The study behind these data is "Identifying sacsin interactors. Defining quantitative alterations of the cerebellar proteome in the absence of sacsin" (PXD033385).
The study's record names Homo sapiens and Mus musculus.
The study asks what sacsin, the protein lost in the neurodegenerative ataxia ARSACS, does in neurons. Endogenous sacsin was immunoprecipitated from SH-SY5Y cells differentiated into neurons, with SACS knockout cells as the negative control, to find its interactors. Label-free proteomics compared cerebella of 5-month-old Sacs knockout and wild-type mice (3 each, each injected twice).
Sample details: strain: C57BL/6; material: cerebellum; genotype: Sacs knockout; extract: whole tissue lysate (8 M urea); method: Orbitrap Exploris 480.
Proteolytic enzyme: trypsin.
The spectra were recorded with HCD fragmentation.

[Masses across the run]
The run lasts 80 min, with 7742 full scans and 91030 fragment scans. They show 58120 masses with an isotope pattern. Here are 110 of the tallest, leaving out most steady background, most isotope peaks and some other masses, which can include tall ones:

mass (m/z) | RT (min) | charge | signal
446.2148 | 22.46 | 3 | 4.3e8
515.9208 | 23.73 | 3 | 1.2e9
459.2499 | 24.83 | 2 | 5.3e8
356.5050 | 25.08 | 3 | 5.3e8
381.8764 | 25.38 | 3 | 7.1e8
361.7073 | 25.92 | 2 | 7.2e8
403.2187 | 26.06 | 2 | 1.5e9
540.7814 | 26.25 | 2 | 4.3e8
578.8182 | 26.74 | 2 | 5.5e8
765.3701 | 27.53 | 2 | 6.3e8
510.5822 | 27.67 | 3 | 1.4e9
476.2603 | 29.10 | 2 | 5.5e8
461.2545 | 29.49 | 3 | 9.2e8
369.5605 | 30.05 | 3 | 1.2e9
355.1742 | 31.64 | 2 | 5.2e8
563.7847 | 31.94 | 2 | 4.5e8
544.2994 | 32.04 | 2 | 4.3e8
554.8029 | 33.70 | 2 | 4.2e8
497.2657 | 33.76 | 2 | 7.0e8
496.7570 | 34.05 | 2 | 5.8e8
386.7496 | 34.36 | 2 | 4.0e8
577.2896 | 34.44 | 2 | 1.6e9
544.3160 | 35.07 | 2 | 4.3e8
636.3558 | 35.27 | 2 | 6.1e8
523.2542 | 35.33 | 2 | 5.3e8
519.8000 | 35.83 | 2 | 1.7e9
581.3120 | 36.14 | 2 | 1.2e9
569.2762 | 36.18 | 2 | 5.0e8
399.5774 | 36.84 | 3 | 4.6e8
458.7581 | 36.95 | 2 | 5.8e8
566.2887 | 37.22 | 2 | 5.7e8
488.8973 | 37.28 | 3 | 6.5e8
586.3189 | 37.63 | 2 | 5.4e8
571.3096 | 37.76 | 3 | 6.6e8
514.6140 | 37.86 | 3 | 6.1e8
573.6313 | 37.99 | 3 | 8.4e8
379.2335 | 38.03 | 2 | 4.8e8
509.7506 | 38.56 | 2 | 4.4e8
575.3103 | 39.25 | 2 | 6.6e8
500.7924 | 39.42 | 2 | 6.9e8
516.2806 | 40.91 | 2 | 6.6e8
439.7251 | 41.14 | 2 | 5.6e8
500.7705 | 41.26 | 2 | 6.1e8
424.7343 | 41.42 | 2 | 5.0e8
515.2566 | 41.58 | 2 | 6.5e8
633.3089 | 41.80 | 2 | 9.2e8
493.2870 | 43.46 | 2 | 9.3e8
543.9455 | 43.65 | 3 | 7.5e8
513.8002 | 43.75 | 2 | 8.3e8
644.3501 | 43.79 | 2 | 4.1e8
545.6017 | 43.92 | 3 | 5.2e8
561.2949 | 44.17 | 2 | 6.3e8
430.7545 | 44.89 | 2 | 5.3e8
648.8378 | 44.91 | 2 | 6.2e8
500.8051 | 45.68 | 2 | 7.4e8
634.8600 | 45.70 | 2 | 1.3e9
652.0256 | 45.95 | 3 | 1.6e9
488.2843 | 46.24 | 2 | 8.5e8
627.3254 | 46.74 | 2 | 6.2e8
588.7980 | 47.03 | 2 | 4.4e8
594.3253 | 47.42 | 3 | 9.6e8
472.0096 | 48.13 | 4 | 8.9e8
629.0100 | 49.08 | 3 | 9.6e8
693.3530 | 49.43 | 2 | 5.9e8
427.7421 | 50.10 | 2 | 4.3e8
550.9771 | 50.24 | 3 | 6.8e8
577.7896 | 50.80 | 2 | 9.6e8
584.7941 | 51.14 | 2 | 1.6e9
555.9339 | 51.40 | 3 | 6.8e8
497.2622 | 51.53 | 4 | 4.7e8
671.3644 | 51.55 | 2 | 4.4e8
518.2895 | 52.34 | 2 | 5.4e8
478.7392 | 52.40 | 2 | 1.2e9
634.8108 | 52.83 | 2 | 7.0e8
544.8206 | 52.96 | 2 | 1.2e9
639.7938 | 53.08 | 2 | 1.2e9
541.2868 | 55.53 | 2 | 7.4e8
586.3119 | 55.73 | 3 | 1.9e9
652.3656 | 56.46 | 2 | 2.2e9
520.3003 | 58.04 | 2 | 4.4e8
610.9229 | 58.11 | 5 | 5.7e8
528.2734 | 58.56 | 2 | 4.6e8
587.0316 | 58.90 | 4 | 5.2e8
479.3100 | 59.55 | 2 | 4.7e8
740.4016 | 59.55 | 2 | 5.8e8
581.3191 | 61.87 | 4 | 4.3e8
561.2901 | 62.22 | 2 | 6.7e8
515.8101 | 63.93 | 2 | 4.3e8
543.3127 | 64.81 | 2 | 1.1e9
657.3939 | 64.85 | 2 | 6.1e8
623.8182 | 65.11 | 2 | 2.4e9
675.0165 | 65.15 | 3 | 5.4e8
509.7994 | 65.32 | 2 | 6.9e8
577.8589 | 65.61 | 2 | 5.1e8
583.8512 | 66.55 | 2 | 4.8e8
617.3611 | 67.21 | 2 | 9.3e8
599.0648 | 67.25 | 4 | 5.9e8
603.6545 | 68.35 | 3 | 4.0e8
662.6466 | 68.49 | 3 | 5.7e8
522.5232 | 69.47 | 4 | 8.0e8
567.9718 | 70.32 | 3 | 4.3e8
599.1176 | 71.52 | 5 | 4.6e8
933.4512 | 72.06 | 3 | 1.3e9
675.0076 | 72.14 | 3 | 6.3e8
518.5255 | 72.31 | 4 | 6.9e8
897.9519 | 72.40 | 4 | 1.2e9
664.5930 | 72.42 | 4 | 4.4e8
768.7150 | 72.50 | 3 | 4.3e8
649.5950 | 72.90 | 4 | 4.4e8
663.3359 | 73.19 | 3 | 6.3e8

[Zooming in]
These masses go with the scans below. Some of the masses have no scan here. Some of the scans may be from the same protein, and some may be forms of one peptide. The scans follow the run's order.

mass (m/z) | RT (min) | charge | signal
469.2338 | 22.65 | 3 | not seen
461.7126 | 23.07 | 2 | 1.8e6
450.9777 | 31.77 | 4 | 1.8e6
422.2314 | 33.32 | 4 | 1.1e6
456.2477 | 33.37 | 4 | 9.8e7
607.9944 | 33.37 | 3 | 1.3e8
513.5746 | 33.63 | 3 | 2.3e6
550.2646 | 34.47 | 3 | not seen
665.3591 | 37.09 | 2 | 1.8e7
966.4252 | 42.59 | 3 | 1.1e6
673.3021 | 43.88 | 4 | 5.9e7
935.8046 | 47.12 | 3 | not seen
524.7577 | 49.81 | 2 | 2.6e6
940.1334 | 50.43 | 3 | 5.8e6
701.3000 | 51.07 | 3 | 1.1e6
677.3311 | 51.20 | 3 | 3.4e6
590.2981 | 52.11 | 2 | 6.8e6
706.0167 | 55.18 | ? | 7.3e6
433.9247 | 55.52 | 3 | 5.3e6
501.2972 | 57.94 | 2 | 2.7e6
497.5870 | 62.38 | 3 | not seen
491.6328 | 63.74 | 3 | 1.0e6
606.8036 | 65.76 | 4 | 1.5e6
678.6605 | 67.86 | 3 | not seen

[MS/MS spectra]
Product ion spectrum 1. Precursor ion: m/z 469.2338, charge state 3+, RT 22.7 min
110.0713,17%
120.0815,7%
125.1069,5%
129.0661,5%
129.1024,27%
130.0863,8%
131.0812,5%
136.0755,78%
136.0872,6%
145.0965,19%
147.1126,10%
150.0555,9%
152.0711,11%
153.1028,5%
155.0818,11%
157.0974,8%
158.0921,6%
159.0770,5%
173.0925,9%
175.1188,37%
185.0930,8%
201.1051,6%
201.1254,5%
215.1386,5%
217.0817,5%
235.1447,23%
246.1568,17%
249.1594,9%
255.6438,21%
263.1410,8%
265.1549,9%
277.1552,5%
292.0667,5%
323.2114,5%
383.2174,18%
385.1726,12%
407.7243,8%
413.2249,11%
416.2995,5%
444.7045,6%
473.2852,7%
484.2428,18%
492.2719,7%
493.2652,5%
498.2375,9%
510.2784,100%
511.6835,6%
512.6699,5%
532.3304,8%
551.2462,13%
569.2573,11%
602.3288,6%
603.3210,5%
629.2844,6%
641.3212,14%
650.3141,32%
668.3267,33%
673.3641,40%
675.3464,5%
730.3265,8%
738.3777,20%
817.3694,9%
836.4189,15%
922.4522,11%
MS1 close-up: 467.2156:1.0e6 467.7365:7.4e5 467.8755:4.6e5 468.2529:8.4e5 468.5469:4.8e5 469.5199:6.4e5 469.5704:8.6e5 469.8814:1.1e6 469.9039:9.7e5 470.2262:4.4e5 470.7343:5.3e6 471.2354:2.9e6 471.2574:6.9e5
Matched peaks:
175.1188	y1 +R
413.2249	y3 +TH
510.2784	y4 +P
255.6438	y4^2
641.3212	y5 +M
738.3777	y6 +P
922.4522	y8 +PS
484.2428	b5
668.3267	b7 +PS
158.0921	y1-17
492.2719	y4-18
650.3141	b7-18
385.1726	internal PSEA
569.2573	internal PSEAPS
110.0713	imm H
Proposed sequence: VPSEAPSPMPTHR
P(correct): 0.99
Other candidates: none close

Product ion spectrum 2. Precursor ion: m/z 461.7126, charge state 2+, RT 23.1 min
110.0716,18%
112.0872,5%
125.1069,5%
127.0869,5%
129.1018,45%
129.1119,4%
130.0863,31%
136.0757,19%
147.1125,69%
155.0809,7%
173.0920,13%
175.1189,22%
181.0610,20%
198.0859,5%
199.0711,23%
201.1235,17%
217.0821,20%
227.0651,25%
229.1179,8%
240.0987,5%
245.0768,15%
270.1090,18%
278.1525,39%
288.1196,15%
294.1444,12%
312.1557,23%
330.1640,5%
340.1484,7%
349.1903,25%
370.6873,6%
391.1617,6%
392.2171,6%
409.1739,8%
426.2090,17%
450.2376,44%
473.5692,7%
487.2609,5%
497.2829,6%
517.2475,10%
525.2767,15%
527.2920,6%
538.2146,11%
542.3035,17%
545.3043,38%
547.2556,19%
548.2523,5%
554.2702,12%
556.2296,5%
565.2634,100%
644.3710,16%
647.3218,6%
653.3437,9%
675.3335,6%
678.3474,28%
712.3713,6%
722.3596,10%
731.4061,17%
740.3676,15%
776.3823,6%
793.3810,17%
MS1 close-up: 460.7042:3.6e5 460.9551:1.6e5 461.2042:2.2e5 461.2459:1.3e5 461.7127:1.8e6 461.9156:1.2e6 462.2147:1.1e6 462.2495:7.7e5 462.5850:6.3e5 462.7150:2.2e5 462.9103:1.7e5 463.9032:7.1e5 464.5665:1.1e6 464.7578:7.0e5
Matched peaks:
147.1125	y1 +K
278.1525	y2 +M
349.1903	y3 +A
450.2376	y4 +T
565.2634	y5 +D
678.3474	y6 +I
793.3810	y7 +D
245.0768	b2 +ED
129.1018	y1-18
130.0863	y1-17
547.2556	y5-18
227.0651	b2-18
340.1484	b3-18
556.2296	b5-18
217.0821	a2
330.1640	a3
155.0809	internal TA-18
173.0920	internal TA
201.1235	internal DI-28
229.1179	internal DI
270.1090	internal DTA-18
288.1196	internal DTA
Proposed sequence: EDIDTAMK
P(correct): 0.99
Other candidates: none close

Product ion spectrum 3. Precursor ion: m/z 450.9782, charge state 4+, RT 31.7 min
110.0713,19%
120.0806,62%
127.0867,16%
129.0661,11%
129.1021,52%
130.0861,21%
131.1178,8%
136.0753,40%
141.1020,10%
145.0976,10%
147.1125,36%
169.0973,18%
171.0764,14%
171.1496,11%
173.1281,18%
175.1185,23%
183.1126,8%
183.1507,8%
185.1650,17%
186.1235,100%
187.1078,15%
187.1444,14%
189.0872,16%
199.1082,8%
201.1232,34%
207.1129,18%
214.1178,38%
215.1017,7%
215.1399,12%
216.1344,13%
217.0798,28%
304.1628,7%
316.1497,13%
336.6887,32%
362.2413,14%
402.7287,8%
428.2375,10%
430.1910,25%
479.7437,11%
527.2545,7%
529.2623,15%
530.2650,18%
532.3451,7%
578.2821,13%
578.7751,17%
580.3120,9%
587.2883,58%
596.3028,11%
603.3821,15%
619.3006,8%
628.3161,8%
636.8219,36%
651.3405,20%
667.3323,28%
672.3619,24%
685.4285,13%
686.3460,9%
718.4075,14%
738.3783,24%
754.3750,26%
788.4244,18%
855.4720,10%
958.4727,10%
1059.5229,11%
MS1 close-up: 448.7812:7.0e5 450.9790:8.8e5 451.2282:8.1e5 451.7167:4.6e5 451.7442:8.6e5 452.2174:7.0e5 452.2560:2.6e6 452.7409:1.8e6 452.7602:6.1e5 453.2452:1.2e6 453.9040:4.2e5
Matched peaks:
147.1125	y1 +K
362.2413	y3 +SK
532.3451	y5 +GI
603.3821	y6 +A
718.4075	y7 +D
855.4720	y8 +H
428.2375	y8^2
958.4727	y9 +C
479.7437	y9^2
1059.5229	y10 +T
530.2650	y10^2
587.2883	y11^2 +N
636.8219	y12^2 +V
214.1178	b2 +NV
430.1910	b4 +TD
529.2623	b5 +V
129.1021	y1-18
130.0861	y1-17
578.2821	y11-18^2
578.7751	y11-17^2
628.3161	y12-17^2
186.1235	a2
129.0661	internal AG
173.1281	internal VT-28
183.1126	internal VT-18
187.1078	internal DV-28
189.0872	internal TD-28
201.1232	internal VT
215.1017	internal DV
216.1344	internal SK
217.0798	internal TD
316.1497	internal VTD
110.0713	imm H
Proposed sequence: NVTDVVNTCHDAGISKK
P(correct): 0.99
Other candidates: none close

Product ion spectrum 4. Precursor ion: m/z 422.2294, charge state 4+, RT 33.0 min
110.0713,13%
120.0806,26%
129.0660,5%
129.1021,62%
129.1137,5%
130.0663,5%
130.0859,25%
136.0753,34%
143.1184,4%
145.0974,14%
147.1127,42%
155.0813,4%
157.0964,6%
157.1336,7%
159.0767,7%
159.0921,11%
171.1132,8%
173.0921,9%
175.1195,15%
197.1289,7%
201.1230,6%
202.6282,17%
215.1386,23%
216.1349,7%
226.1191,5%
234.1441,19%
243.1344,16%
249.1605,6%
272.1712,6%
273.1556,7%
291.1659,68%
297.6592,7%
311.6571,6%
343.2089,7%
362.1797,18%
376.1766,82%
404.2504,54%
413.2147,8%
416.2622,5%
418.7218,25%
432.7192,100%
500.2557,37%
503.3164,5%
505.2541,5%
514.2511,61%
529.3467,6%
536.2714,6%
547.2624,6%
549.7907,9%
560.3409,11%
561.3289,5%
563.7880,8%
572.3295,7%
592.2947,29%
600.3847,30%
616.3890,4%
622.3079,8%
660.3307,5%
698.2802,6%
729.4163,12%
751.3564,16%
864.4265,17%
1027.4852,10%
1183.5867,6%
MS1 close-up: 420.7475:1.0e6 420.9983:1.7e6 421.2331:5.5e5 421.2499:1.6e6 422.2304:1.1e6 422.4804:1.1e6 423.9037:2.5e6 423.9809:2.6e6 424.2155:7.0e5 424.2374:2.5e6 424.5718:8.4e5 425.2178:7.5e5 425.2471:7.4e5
Matched peaks:
147.1127	y1 +K
234.1441	y2 +S
291.1659	y3 +G
404.2504	y4 +L
202.6282	y4^2
503.3164	y5 +V
560.3409	y6 +G
622.3079	b5
311.6571	b5^2
751.3564	b6 +E
376.1766	b6^2
864.4265	b7 +L
432.7192	b7^2
1027.4852	b8 +Y
514.2511	b8^2
563.7880	b9^2 +V
1183.5867	b10 +G
592.2947	b10^2
129.1021	y1-18
130.0859	y1-17
216.1349	y2-18
273.1556	y3-18
173.0921	a2
143.1184	internal LG-28
157.0964	internal VG
171.1132	internal LG
215.1386	internal EL-28
243.1344	internal EL
110.0713	imm H
129.1137	imm R
136.0753	imm Y
Proposed sequence: AERQHELYVGVLGSK
P(correct): 0.99
Other candidates: none close

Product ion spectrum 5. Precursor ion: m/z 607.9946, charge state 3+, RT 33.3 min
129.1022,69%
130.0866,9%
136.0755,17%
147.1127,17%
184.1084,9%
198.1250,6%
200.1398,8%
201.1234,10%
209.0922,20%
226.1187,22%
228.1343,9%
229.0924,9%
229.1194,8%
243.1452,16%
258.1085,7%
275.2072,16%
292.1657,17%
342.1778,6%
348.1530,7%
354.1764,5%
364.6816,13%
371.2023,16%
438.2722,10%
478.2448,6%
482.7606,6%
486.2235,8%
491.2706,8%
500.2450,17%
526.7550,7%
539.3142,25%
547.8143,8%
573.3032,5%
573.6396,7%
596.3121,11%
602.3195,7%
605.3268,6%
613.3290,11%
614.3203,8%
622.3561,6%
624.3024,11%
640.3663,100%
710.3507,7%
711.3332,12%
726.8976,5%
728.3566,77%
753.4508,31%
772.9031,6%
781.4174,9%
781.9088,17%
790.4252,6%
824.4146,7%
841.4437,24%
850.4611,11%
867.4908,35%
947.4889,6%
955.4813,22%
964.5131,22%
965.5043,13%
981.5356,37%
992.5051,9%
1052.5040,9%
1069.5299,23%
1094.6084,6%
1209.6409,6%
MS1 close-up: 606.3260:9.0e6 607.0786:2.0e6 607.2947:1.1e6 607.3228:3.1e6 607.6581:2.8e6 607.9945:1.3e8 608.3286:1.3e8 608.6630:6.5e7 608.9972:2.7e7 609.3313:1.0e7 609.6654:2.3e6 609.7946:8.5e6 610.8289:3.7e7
Matched peaks:
147.1127	y1 +K
275.2072	y2 +K
438.2722	y3 +Y
539.3142	y4 +T
640.3663	y5 +T
753.4508	y6 +I
867.4908	y7 +N
981.5356	y8 +N
491.2706	y8^2
1094.6084	y9 +I
547.8143	y9^2
1209.6409	y10 +D
605.3268	y10^2
790.4252	y13^2 +QEL
243.1452	b2 +NK
371.2023	b3 +Q
500.2450	b4 +E
613.3290	b5 +L
728.3566	b6 +D
364.6816	b6^2
841.4437	b7 +I
955.4813	b8 +N
478.2448	b8^2
1069.5299	b9 +N
129.1022	y1-18
130.0866	y1-17
622.3561	y5-18
850.4611	y7-17
964.5131	y8-17
482.7606	y8-17^2
781.4174	y13-18^2
781.9088	y13-17^2
226.1187	b2-17
354.1764	b3-17
710.3507	b6-18
711.3332	b6-17
824.4146	b7-17
1052.5040	b9-17
526.7550	b9-17^2
602.3195	precursor-17^3
200.1398	internal IN-28
201.1234	internal LD-28
228.1343	internal IN
229.0924	internal NN
229.1194	internal LD
258.1085	internal QE
292.1657	internal YK
342.1778	internal INN
136.0755	imm Y
Proposed sequence: NKQELDINNITTYKK
P(correct): 0.99
Other candidates: none close

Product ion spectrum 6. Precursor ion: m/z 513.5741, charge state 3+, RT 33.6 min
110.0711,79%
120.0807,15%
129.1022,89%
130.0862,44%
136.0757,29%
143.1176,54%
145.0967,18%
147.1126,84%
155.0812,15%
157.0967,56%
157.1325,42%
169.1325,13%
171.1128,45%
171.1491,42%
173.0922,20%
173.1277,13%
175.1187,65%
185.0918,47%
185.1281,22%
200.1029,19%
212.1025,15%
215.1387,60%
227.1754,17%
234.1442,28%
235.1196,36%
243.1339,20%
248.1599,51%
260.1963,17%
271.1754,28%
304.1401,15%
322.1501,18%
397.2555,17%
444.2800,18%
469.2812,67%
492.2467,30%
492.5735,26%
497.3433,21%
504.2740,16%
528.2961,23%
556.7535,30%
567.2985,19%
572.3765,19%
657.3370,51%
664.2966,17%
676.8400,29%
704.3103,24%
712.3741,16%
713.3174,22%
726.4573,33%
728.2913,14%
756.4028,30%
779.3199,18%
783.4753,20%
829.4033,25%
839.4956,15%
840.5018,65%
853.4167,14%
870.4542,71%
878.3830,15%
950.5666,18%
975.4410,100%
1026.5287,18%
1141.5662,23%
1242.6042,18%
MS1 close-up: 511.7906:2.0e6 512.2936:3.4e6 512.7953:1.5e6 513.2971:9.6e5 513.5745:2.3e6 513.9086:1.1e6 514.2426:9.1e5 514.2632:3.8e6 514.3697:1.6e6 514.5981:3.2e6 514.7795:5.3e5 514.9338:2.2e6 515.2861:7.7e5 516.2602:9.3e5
Matched peaks:
147.1126	y1 +K
248.1599	y2 +T
664.2966	y5 +WDD
779.3199	y6 +D
878.3830	y7 +V
975.4410	y8 +P
556.7535	y9^2 +H
713.3174	y12^2 +ESP
243.1339	b2 +IE
129.1022	y1-18
130.0862	y1-17
173.0922	y3-18^2
704.3103	y12-18^2
215.1387	a2
304.1401	internal SPH-18
322.1501	internal SPH
728.2913	internal PVDWDD
110.0711	imm H
Proposed sequence: IESPHPVDWDDTK
P(correct): 0.99
Other candidates: none close

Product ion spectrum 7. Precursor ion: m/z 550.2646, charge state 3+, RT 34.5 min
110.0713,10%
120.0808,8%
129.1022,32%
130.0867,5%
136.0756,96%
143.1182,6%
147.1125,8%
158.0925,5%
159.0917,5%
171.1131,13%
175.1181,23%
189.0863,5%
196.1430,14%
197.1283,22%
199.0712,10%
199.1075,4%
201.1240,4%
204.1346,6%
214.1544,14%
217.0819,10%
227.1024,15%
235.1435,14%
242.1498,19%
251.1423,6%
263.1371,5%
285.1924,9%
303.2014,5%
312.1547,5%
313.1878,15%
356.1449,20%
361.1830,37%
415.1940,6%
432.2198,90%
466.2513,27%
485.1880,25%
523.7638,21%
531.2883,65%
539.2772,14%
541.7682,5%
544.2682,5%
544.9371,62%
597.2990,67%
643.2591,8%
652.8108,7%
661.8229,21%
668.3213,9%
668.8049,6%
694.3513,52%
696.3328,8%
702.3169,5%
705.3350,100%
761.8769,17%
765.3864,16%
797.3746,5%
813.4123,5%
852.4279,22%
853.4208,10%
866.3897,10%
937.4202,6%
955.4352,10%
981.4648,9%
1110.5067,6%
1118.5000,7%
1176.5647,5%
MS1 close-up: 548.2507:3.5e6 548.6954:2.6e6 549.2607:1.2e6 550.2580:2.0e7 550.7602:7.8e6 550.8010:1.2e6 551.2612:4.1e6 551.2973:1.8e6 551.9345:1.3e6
Matched peaks:
175.1181	y1 +R
361.1830	y3 +GE
432.2198	y4 +A
531.2883	y5 +V
694.3513	y6 +Y
765.3864	y7 +A
852.4279	y8 +S
981.4648	y9 +E
1110.5067	y10 +E
668.8049	y12^2 +PE
171.1131	b2 +LG
242.1498	b3 +A
313.1878	b4 +A
539.2772	b6 +PE
668.3213	b7 +E
797.3746	b8 +E
955.4352	b10 +SA
1118.5000	b11 +Y
158.0925	y1-17
415.1940	y4-17
866.3897	b9-18
937.4202	b10-18
143.1182	a2
214.1544	a3
285.1924	a4
189.0863	internal ES-28
199.0712	internal ES-18
199.1075	internal PE-28
217.0819	internal ES
227.1024	internal PE
235.1435	internal YV-28
263.1371	internal YV
356.1449	internal PEE
485.1880	internal PEEE
643.2591	internal PEEESA
136.0756	imm Y
Proposed sequence: LGAAPEEESAYVAGER
P(correct): 0.99
Other candidates: none close

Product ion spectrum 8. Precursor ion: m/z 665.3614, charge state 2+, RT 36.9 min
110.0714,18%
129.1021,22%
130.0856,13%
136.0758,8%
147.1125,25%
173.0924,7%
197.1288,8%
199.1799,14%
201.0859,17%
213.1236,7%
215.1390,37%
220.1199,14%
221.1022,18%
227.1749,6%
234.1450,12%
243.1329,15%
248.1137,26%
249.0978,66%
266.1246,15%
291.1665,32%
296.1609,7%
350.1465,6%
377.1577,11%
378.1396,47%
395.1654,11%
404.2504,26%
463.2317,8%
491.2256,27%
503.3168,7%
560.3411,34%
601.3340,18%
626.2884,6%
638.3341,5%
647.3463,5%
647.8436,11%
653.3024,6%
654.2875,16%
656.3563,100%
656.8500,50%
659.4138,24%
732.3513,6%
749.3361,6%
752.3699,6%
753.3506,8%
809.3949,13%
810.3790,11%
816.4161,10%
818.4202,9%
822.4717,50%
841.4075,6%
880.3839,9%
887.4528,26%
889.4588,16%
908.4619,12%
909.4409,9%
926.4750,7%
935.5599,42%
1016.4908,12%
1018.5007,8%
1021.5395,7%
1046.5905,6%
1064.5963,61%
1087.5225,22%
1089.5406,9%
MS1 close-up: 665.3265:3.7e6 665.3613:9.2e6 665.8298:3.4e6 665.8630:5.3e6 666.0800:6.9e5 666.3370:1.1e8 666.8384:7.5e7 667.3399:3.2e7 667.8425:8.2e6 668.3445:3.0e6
Relative to scan 4, this peptide measures about 356.18 Da lighter. Recurring here: scan 4's y1, y2, y3, y4, y5 and y6. Moved by the same mass: scan 4's b5 to 266.1246 (b2 here), b6 to 395.1654 (b3 here).
Matched peaks:
147.1125	y1 +K
234.1450	y2 +S
291.1665	y3 +G
404.2504	y4 +L
503.3168	y5 +V
560.3411	y6 +G
659.4138	y7 +V
822.4717	y8 +Y
935.5599	y9 +L
1064.5963	y10 +E
601.3340	y11^2 +H
266.1246	b2 +QH
395.1654	b3 +E
926.4750	b8
129.1021	y1-18
130.0856	y1-17
1046.5905	y10-18
248.1137	b2-18
249.0978	b2-17
377.1577	b3-18
378.1396	b3-17
491.2256	b4-17
653.3024	b5-18
654.2875	b5-17
752.3699	b6-18
753.3506	b6-17
809.3949	b7-18
810.3790	b7-17
908.4619	b8-18
909.4409	b8-17
1021.5395	b9-18
656.3563	precursor-18^2
656.8500	precursor-17^2
110.0714	imm H
136.0758	imm Y
Proposed sequence: QHELYVGVLGSK
P(correct): 0.99
Other candidates: none close
Probably co-isolated: ELAEAQDDSILK, 2+, precursor 666.34. Ions: b2 243.1329, y7 818.4202, y8 889.4588, y9 1018.5007, y10 1089.5406

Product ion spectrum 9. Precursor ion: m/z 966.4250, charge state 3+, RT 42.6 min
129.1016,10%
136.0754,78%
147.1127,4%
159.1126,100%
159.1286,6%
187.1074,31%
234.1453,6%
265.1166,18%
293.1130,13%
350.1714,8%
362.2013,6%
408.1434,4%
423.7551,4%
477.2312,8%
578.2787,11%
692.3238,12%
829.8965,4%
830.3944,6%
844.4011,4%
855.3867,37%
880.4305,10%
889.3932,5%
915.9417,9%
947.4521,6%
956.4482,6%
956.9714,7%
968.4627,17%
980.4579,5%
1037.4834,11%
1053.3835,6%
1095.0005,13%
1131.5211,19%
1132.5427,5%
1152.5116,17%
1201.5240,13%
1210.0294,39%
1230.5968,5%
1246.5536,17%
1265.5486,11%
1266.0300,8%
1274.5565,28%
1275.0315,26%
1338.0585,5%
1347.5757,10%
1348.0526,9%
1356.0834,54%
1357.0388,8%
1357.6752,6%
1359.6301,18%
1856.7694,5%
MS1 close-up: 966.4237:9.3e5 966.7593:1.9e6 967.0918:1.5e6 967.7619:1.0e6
Matched peaks:
147.1127	y1 +K
234.1453	y2 +S
362.2013	y3 +Q
477.2312	y4 +D
578.2787	y5 +T
692.3238	y6 +N
855.3867	y7 +Y
968.4627	y8 +I
1131.5211	y9 +Y
1246.5536	y10 +D
1359.6301	y11 +I
829.8965	y14^2 +GNK
880.4305	y15^2 +T
915.9417	y16^2 +A
980.4579	y17^2 +E
1037.4834	y18^2 +N
1095.0005	y19^2 +D
1152.5116	y20^2 +D
1210.0294	y21^2 +D
1274.5565	y22^2 +E
1356.0834	y23^2 +Y
187.1074	b2 +SV
350.1714	b3 +Y
129.1016	y1-18
1201.5240	y21-17^2
1265.5486	y22-18^2
1266.0300	y22-17^2
1347.5757	y23-17^2
159.1126	a2
265.1166	internal YE-28
293.1130	internal YE
136.0754	imm Y
830.3944	y14^2 13C
Proposed sequence: SVYEDDDNEATGNKIDYIYNTDQSK
P(correct): 0.99
Other candidates: none close

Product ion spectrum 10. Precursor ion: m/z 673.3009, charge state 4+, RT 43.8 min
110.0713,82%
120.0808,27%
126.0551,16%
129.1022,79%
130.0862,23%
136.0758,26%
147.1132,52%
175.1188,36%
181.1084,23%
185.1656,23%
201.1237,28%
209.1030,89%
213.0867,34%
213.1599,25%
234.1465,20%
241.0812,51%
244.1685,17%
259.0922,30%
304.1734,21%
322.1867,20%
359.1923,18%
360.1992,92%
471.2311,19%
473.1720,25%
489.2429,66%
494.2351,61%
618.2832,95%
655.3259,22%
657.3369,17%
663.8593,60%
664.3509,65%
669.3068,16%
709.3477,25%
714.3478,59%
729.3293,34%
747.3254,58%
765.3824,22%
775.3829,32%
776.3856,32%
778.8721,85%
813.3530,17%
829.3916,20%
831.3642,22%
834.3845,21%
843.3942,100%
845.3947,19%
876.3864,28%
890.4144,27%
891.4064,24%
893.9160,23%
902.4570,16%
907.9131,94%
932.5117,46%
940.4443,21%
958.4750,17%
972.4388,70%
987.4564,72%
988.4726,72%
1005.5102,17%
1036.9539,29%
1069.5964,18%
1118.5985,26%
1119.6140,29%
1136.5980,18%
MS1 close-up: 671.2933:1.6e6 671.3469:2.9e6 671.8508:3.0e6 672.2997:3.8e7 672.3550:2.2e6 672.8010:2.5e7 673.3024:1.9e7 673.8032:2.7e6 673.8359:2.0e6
Matched peaks:
175.1188	y1 +R
360.1992	y3 +GQ
489.2429	y4 +E
618.2832	y5 +E
747.3254	y6 +E
201.1237	b2 +VT
932.5117	b8
714.3478	b12^2
778.8721	b13^2 +E
843.3942	b14^2 +E
907.9131	b15^2 +E
972.4388	b16^2 +E
1036.9539	b17^2 +E
471.2311	y4-18
834.3845	b14-18^2
241.0812	internal EE-18
259.0922	internal EE
494.2351	internal IHDQ
110.0713	imm H
120.0808	imm F
Proposed sequence: VTSFRDLIHDQDEEEEEEEGQR
P(correct): 0.99
Other candidates: none close

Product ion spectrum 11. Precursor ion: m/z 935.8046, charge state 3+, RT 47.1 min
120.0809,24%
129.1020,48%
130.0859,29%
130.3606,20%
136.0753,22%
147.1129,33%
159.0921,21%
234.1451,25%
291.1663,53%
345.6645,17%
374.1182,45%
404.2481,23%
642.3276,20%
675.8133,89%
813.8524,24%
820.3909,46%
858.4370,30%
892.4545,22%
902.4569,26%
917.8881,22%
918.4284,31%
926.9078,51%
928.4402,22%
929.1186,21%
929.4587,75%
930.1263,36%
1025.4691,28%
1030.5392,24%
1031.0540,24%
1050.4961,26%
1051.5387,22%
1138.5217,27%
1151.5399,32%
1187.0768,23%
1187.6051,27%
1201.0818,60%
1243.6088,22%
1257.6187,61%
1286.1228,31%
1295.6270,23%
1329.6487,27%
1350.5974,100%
Matched peaks:
147.1129	y1 +K
234.1451	y2 +S
291.1663	y3 +G
404.2481	y4 +L
1030.5392	y18^2
1151.5399	b20^2
1201.0818	b21^2 +V
1257.6187	b22^2 +L
1286.1228	b23^2 +G
1329.6487	b24^2 +S
129.1020	y1-18
130.0859	y1-17
926.9078	b16-17^2
929.4587	precursor-18^3
120.0809	imm F
136.0753	imm Y
Proposed sequence: SQGEEVDFARAERQHELYVGVLGSK as its M+1 isotope
P(correct): 0.75
Other candidates: none close

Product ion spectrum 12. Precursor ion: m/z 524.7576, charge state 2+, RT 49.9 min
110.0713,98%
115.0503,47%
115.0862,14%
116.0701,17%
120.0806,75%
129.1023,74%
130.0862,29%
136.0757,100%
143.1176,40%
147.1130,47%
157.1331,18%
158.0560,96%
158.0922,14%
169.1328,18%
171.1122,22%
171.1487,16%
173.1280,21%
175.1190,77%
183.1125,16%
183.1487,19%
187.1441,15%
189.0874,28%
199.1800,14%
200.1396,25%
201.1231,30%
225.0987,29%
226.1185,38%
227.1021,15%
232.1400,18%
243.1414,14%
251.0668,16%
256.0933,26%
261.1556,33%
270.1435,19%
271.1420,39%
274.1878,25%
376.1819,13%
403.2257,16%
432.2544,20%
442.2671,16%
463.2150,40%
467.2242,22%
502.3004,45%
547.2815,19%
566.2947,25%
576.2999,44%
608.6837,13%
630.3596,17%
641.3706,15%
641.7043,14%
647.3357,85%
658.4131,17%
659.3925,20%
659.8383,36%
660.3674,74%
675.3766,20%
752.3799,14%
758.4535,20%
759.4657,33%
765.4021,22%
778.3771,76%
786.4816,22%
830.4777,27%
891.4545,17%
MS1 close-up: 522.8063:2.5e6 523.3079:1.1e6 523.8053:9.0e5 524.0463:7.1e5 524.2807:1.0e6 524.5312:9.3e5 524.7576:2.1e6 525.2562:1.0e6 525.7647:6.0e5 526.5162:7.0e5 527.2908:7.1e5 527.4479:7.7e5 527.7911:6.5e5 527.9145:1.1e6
Matched peaks:
147.1130	y1 +K
261.1556	y3 +GG
376.1819	y4 +D
463.2150	y5 +S
576.2999	y6 +L
647.3357	y7 +A
778.3771	y8 +M
891.4545	y9 +I
158.0560	b1 +(+43.01)-N
271.1420	b2 +I
129.1023	y1-18
130.0862	y1-17
Proposed sequence: (+43.01)-NIMALSDGGK
P(correct): 0.90
Other candidates: none close

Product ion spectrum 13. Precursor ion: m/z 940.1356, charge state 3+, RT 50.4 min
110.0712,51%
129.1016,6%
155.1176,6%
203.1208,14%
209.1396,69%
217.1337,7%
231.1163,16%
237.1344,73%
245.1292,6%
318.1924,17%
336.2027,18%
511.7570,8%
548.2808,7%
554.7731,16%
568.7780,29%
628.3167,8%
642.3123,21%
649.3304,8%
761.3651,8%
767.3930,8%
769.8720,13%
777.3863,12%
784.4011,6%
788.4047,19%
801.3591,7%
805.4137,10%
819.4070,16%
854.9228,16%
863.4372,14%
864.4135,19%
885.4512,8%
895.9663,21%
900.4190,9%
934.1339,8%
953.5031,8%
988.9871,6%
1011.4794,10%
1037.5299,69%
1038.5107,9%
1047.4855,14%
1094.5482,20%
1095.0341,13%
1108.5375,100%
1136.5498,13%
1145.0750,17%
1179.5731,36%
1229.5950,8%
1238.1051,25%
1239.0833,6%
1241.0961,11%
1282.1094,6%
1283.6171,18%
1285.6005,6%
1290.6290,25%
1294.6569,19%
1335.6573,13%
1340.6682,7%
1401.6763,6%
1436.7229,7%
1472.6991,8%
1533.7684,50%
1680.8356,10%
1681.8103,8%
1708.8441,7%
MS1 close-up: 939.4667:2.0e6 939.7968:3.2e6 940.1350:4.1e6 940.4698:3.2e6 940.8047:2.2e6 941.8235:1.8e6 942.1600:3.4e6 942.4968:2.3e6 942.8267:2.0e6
Matched peaks:
788.4047	y14^2
895.9663	y16^2 +SK
1037.5299	y19^2 +PAD
1094.5482	y20^2 +N
1145.0750	y21^2 +T
1238.1051	y23^2 +GE
1294.6569	y24^2 +L
863.4372	y24^3
231.1163	b2 +VM
1136.5498	y21-17^2
1229.5950	y23-17^2
203.1208	a2
934.1339	precursor-18^3
Proposed sequence: VMLGETNPADSKPGTIRGDFC(+57.02)IQVGR
P(correct): 0.90
Other candidates: none close
Probably co-isolated: HVVFTAETHNFPTGVAPFSGATTGTGGR, 3+, precursor 939.46. Ions: b2 237.1344, b3 336.2027, y6 548.2808, y7 649.3304, y9 777.3863, b7 784.4011, y10 864.4135, b8 885.4512, y11 1011.4794, y12 1108.5375, y13 1179.5731, b11 1283.6171, y15 1335.6573, y17 1533.7684, y18 1680.8356, b16 1708.8441

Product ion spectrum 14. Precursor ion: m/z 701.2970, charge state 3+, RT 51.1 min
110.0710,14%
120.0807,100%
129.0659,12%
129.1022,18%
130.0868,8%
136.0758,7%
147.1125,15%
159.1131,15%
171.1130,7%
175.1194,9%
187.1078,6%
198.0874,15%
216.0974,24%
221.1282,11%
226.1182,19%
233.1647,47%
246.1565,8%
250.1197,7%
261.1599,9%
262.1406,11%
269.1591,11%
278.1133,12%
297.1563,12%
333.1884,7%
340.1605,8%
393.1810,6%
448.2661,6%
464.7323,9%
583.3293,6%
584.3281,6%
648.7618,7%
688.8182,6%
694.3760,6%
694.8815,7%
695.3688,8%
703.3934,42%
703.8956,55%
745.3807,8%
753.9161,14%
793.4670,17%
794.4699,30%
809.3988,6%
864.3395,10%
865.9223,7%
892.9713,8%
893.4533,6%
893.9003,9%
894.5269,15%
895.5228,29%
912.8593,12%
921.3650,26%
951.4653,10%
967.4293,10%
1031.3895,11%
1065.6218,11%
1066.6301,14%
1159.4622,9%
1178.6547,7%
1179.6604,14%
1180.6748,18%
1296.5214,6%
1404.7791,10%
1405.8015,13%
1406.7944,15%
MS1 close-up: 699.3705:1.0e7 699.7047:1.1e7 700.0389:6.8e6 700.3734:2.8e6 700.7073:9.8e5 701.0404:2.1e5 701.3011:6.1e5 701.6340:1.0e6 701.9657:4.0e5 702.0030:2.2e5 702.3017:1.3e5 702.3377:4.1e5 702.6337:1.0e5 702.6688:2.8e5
Matched peaks:
147.1125	y1 +K
262.1406	y2 +D
393.1810	y3 +M
1031.3895	y8
1159.4622	y9 +Q
1296.5214	y10 +H
648.7618	y10^2
864.3395	y14^2
921.3650	y15^2 +N
261.1599	b2 +FL
129.1022	y1-18
130.0868	y1-17
912.8593	y15-17^2
233.1647	a2
110.0710	imm H
120.0807	imm F
Proposed sequence: FLNNSTEHQCMQEFMDK
P(correct): 0.99
Other candidates: none close

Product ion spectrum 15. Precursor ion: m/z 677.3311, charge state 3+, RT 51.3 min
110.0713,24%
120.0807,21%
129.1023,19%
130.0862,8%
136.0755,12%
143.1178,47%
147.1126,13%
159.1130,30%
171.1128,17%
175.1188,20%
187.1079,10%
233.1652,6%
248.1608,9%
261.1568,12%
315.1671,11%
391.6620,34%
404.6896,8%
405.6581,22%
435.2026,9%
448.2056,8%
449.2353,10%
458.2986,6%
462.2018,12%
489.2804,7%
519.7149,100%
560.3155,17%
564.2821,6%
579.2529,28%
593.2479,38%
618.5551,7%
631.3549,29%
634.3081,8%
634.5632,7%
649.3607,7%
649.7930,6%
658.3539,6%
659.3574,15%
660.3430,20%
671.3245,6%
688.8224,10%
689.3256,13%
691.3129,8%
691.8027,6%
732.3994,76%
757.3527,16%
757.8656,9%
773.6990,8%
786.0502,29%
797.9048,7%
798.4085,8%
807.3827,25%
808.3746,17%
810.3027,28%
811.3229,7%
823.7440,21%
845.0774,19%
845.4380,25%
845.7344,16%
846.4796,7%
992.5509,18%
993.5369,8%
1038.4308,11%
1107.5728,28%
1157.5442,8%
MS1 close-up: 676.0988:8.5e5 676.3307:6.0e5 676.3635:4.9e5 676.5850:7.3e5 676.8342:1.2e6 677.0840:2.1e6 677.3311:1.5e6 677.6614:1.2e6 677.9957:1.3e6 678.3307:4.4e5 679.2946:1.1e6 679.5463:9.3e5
Matched peaks:
175.1188	y1 +R
489.2804	y4 +SNL
560.3155	y5 +A
631.3549	y6 +A
732.3994	y7 +T
992.5509	y9 +FI
1107.5728	y10 +D
810.3027	b7
405.6581	b7^2
462.2018	b8^2 +I
1038.4308	b9 +D
519.7149	b9^2
593.2479	b10^2 +F
649.7930	b11^2 +I
691.3129	b12-18^2
691.8027	b12-17^2
671.3245	precursor-18^3
315.1671	internal SNL
110.0713	imm H
120.0807	imm F
Proposed sequence: DDDRNGHIDFITAASNLR
P(correct): 0.90
Other candidates: none close

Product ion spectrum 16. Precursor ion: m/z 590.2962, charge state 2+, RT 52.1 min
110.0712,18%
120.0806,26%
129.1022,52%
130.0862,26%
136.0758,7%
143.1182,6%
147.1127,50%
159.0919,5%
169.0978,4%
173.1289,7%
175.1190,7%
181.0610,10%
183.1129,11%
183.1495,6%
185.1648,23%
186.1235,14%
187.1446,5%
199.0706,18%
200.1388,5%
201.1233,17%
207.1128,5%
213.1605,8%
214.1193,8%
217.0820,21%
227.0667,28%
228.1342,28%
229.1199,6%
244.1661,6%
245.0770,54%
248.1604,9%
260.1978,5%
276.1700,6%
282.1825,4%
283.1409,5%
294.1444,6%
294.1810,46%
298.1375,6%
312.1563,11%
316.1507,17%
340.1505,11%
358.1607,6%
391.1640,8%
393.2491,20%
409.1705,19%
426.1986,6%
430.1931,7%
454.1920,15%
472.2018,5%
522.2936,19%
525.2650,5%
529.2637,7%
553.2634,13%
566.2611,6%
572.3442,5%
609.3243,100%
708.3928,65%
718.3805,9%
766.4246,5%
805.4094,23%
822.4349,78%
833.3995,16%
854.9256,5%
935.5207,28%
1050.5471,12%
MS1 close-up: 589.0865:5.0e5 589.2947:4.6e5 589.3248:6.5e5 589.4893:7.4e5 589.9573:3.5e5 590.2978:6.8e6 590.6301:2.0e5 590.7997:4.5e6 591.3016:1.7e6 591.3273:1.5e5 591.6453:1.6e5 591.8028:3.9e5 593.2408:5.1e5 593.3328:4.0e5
Matched peaks:
147.1127	y1 +K
294.1810	y2 +F
393.2491	y3 +V
522.2936	y4 +E
609.3243	y5 +S
708.3928	y6 +V
822.4349	y7 +N
935.5207	y8 +L
1050.5471	y9 +D
245.0770	b2 +ED
358.1607	b3 +L
472.2018	b4 +N
129.1022	y1-18
130.0862	y1-17
276.1700	y2-18
805.4094	y7-17
227.0667	b2-18
340.1505	b3-18
454.1920	b4-18
553.2634	b5-18
217.0820	a2
186.1235	internal NV-28
200.1388	internal LN-28
201.1233	internal DL-28
214.1193	internal NV
228.1342	internal LN
229.1199	internal DL
298.1375	internal VSE-18
316.1507	internal VSE
430.1931	internal NVSE
120.0806	imm F
Proposed sequence: EDLNVSEVFK
P(correct): 0.99
Other candidates: none close

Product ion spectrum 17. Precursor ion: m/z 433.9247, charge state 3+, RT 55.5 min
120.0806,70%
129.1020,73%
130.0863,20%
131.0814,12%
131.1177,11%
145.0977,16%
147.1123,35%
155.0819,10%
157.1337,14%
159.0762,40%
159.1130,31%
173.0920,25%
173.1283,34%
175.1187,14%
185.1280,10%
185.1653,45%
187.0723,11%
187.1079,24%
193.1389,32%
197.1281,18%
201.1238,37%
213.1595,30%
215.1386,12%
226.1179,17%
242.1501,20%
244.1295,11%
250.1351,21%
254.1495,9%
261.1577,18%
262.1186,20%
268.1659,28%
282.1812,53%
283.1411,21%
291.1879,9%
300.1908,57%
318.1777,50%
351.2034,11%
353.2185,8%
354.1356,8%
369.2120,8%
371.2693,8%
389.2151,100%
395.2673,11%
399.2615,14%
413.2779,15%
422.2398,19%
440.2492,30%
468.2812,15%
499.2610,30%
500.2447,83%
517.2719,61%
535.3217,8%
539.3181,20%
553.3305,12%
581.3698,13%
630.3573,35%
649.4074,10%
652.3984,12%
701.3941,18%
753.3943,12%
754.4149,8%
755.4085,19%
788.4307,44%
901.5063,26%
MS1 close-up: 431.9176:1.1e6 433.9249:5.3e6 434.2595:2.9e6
Matched peaks:
147.1123	y1 +K
261.1577	y2 +N
131.0814	y2^2
318.1777	y3 +G
389.2151	y4 +A
517.2719	y5 +Q
630.3573	y6 +L
701.3941	y7 +A
351.2034	y7^2
788.4307	y8 +S
901.5063	y9 +L
187.1079	b2 +VS
300.1908	b3 +L
399.2615	b4 +V
129.1020	y1-18
130.0863	y1-17
244.1295	y2-17
500.2447	y5-17
282.1812	b3-18
581.3698	b6-18
652.3984	b7-18
159.1130	a2
157.1337	internal AL-28
159.0762	internal SA
173.1283	internal SL-28
185.1280	internal AL
185.1653	internal LV-28
201.1238	internal SL
213.1595	internal LV
242.1501	internal LQ
413.2779	internal SLVL
Proposed sequence: VSLVLSALQAGNK
P(correct): 0.99
Other candidates: none close

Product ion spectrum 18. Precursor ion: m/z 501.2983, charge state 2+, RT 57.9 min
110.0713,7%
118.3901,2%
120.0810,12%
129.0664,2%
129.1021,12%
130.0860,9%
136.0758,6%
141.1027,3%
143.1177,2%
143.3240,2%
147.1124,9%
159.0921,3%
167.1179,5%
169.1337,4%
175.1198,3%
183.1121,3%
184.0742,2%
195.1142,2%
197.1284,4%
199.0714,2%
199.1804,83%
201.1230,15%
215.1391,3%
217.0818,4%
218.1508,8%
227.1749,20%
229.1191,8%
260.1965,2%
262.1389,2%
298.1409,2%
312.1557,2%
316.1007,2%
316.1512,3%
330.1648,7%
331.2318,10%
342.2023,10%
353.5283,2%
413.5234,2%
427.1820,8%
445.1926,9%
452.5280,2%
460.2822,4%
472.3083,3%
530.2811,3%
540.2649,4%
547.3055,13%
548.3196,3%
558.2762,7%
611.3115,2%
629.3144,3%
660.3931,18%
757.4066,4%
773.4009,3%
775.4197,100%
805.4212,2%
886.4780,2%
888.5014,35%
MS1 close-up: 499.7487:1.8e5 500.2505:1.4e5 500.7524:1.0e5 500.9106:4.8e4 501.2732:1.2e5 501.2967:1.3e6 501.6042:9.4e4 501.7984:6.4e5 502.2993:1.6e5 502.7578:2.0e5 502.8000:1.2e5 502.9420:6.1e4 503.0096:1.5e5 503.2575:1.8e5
Matched peaks:
147.1124	y1 +K
218.1508	y2 +A
331.2318	y3 +L
460.2822	y4 +E
547.3055	y5 +S
660.3931	y6 +L
775.4197	y7 +D
888.5014	y8 +L
227.1749	b2 +LL
342.2023	b3 +D
129.1021	y1-18
130.0860	y1-17
201.1230	y2-17
530.2811	y5-17
757.4066	y7-18
199.1804	a2
199.0714	internal SE-18
217.0818	internal SE
229.1191	internal LD
298.1409	internal DLS-18
312.1557	internal LSE-18
316.1512	internal DLS
330.1648	internal LSE
445.1926	internal DLSE
Proposed sequence: LLDLSELAK
P(correct): 0.99
Other candidates: none close

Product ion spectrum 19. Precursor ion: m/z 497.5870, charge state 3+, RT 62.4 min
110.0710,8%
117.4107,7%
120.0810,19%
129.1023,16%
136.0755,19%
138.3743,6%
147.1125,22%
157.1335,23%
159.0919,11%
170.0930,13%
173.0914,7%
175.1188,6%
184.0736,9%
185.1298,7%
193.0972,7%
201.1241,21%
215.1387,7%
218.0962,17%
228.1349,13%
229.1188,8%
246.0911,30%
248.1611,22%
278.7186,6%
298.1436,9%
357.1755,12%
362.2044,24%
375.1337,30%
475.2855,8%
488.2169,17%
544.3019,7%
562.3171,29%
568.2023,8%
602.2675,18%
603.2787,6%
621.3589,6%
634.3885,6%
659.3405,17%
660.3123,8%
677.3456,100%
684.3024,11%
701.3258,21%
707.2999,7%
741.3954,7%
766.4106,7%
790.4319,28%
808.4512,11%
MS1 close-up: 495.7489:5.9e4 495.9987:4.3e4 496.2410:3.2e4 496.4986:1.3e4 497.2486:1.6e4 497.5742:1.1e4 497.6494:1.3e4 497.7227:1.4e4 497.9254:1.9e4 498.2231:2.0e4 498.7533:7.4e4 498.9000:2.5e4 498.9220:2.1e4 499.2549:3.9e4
Matched peaks:
147.1125	y1 +K
248.1611	y2 +T
362.2044	y3 +N
475.2855	y4 +L
562.3171	y5 +S
677.3456	y6 +D
790.4319	y7 +L
246.0911	b2 +NM
375.1337	b3 +E
488.2169	b4 +L
602.2675	b5 +N
701.3258	b6 +V
129.1023	y1-18
173.0914	y3-17^2
544.3019	y5-18
659.3405	y6-18
660.3123	y6-17
684.3024	b6-17
218.0962	a2
201.1241	internal SL
228.1349	internal LN
229.1188	internal LD
357.1755	internal ELN
Proposed sequence: NMELNVLDSLNTK
P(correct): 0.99
Other candidates: none close

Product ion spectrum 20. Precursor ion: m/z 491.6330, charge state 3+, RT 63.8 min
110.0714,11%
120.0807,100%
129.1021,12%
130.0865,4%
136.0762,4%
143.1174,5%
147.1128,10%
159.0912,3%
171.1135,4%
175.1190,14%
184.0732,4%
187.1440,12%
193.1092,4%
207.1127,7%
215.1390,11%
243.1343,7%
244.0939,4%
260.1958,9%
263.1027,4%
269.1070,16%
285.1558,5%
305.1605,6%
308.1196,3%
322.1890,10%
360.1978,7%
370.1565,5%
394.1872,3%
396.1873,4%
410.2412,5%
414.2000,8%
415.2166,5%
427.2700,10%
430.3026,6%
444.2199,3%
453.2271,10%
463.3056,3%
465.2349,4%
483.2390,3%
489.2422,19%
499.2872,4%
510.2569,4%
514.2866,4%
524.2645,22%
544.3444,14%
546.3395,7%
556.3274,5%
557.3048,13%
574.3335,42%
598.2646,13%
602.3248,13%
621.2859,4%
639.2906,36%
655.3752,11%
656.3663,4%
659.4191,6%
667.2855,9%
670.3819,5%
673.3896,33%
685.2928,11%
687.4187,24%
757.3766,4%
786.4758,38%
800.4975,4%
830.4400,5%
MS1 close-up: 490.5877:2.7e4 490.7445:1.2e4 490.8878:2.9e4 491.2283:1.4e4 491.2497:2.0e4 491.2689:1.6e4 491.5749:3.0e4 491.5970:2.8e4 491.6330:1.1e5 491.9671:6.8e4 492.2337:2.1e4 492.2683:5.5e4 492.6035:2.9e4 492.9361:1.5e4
Matched peaks:
147.1128	y1 +K
260.1958	y2 +L
187.1440	y3^2 +L
430.3026	y4 +G
544.3444	y5 +N
673.3896	y6 +E
786.4758	y7 +I
427.2700	b4
574.3335	b5 +F
687.4187	b6 +L
800.4975	b7 +I
129.1021	y1-18
130.0865	y1-17
655.3752	y6-18
656.3663	y6-17
410.2412	b4-17
556.3274	b5-18
557.3048	b5-17
546.3395	a5
659.4191	a6
143.1174	internal GI-28
171.1135	internal GI
243.1343	internal IE
244.0939	internal EN
285.1558	internal NGL
414.2000	internal IENG
120.0807	imm F
Proposed sequence: KGIQFLIENGLLK
P(correct): 0.99
Other candidates: none close
Probably co-isolated: TLEAVQDLLEQGR, 3+, precursor 491.26. Ions: y1 175.1190, b2 215.1390, y3 360.1978, b4 415.2166, y4 489.2422, b5 514.2866, y5 602.3248, b7 757.3766, y7 830.4400

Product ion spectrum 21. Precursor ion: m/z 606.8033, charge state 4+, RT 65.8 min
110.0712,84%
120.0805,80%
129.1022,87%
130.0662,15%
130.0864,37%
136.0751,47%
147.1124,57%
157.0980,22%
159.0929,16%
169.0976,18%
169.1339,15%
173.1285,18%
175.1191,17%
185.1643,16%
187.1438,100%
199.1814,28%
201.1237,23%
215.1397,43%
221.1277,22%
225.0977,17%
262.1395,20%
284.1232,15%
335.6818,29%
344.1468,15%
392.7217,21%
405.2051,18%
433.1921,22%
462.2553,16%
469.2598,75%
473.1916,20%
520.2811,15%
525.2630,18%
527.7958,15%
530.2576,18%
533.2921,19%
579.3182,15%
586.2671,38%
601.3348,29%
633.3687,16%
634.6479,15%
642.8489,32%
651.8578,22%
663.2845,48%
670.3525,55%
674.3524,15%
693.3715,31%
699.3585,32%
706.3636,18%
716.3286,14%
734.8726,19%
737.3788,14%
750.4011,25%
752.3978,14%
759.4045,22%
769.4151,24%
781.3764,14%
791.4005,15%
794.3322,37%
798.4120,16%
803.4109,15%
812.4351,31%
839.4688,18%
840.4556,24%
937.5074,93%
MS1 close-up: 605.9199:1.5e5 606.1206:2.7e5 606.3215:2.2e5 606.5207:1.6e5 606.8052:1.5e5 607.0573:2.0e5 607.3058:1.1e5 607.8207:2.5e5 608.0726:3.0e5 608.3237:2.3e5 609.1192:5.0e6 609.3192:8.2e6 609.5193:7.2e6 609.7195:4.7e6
Matched peaks:
147.1124	y1 +K
405.2051	y3 +EE
663.2845	y5 +EE
794.3322	y6 +M
527.7958	b9^2
601.3348	b10^2 +F
651.8578	b11^2 +T
759.4045	b13^2 +TN
129.1022	y1-18
130.0864	y1-17
130.0662	y2-17^2
169.1339	b3-18^2
642.8489	b11-18^2
693.3715	b12-18^2
750.4011	b13-18^2
120.0805	imm F
Proposed sequence: KLLEDRVAEFTTNLMEEEEK
P(correct): 0.90
Other candidates: none close

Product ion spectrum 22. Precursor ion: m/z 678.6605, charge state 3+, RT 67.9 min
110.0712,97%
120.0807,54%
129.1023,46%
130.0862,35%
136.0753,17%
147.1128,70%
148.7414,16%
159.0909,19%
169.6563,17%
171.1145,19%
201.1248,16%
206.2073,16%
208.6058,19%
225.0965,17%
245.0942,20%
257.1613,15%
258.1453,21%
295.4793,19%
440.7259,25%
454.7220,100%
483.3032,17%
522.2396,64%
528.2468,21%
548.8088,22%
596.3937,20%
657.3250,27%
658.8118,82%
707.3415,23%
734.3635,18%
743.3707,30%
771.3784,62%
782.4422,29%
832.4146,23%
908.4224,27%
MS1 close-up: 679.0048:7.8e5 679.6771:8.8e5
Matched peaks:
147.1128	y1 +K
522.2396	y4 +PMM(+15.99)
832.4146	y7 +NPV
771.3784	b7
908.4224	b8 +H
454.7220	b8^2
528.2468	b9^2 +F
658.8118	b11^2 +FN
707.3415	b12^2 +P
129.1023	y1-18
130.0862	y1-17
657.3250	precursor-64^3
171.1145	internal GL
110.0712	imm H
120.0807	imm F
Proposed sequence: (-17.03)-QDRFAGLHFFNPVPMM(+15.99)K
P(correct): 0.50
Other candidates: (-17.03)-QDRFAGLHFFNPVPM(+15.99)MK (0.50)
Localization is not certain.

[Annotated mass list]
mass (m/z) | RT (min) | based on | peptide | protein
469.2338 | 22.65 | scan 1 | VPSEAPSPMPTHR | Slc6a17
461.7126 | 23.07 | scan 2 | EDIDTAMK | Hadh
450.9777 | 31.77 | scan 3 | NVTDVVNTCHDAGISKK | Rtcb
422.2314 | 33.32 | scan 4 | AERQHELYVGVLGSK | Ddah1
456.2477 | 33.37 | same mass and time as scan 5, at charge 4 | NKQELDINNITTYKK | Calb1
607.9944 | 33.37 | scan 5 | NKQELDINNITTYKK | Calb1
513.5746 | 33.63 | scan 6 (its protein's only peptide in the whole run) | IESPHPVDWDDTK | Dhx36 (rests on one peptide)
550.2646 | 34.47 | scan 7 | LGAAPEEESAYVAGER | Nsfl1c
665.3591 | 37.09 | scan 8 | QHELYVGVLGSK | Ddah1
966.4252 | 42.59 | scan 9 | SVYEDDDNEATGNKIDYIYNTDQSK | Adgrl3
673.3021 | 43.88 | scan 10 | VTSFRDLIHDQDEEEEEEEGQR | Nsfl1c
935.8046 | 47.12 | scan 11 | SQGEEVDFARAERQHELYVGVLGSK as its M+1 isotope (uncertain) | Ddah1, if the peptide is right
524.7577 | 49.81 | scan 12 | (+43.01)-NIMALSDGGK | Calb1
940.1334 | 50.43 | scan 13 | VMLGETNPADSKPGTIRGDFC(+57.02)IQVGR | Nme1 (or a close relative)
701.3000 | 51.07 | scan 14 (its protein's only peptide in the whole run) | FLNNSTEHQCMQEFMDK | Hnmt (rests on one peptide)
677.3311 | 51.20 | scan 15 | DDDRNGHIDFITAASNLR | Uba6
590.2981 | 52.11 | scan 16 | EDLNVSEVFK | Rab23
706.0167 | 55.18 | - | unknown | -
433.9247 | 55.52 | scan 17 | VSLVLSALQAGNK | Tln2
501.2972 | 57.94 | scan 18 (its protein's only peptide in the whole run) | LLDLSELAK | Git2 (rests on one peptide)
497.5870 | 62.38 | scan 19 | NMELNVLDSLNTK | Ap3d1
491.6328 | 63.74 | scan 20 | KGIQFLIENGLLK | Cyth1
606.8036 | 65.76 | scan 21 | KLLEDRVAEFTTNLMEEEEK | Myh9
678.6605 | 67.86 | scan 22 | (-17.03)-QDRFAGLHFFNPVPMM(+15.99)K (site uncertain) | Hadh

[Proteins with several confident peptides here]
- Scans 2 and 22: 2 peptides of Hydroxyacyl-coenzyme A dehydrogenase, mitochondrial (Hadh, Q61425). These scans cover residues 163-179 and 242-249 of its 314 residues.
- Scans 4 and 8: 2 peptides of N(G),N(G)-dimethylarginine dimethylaminohydrolase 1 (Ddah1, Q9CWS0). These scans cover residues 43-57 of its 285 residues. Scan 11 may belong here too.
- Scans 5 and 12: 2 peptides of Calbindin (Calb1, P12658). These scans cover residues 222-246 of its 261 residues.
- Scans 7 and 10: 2 peptides of NSFL1 cofactor p47 (Nsfl1c, Q9CZ44). These scans cover residues 72-93 and 157-172 of its 370 residues.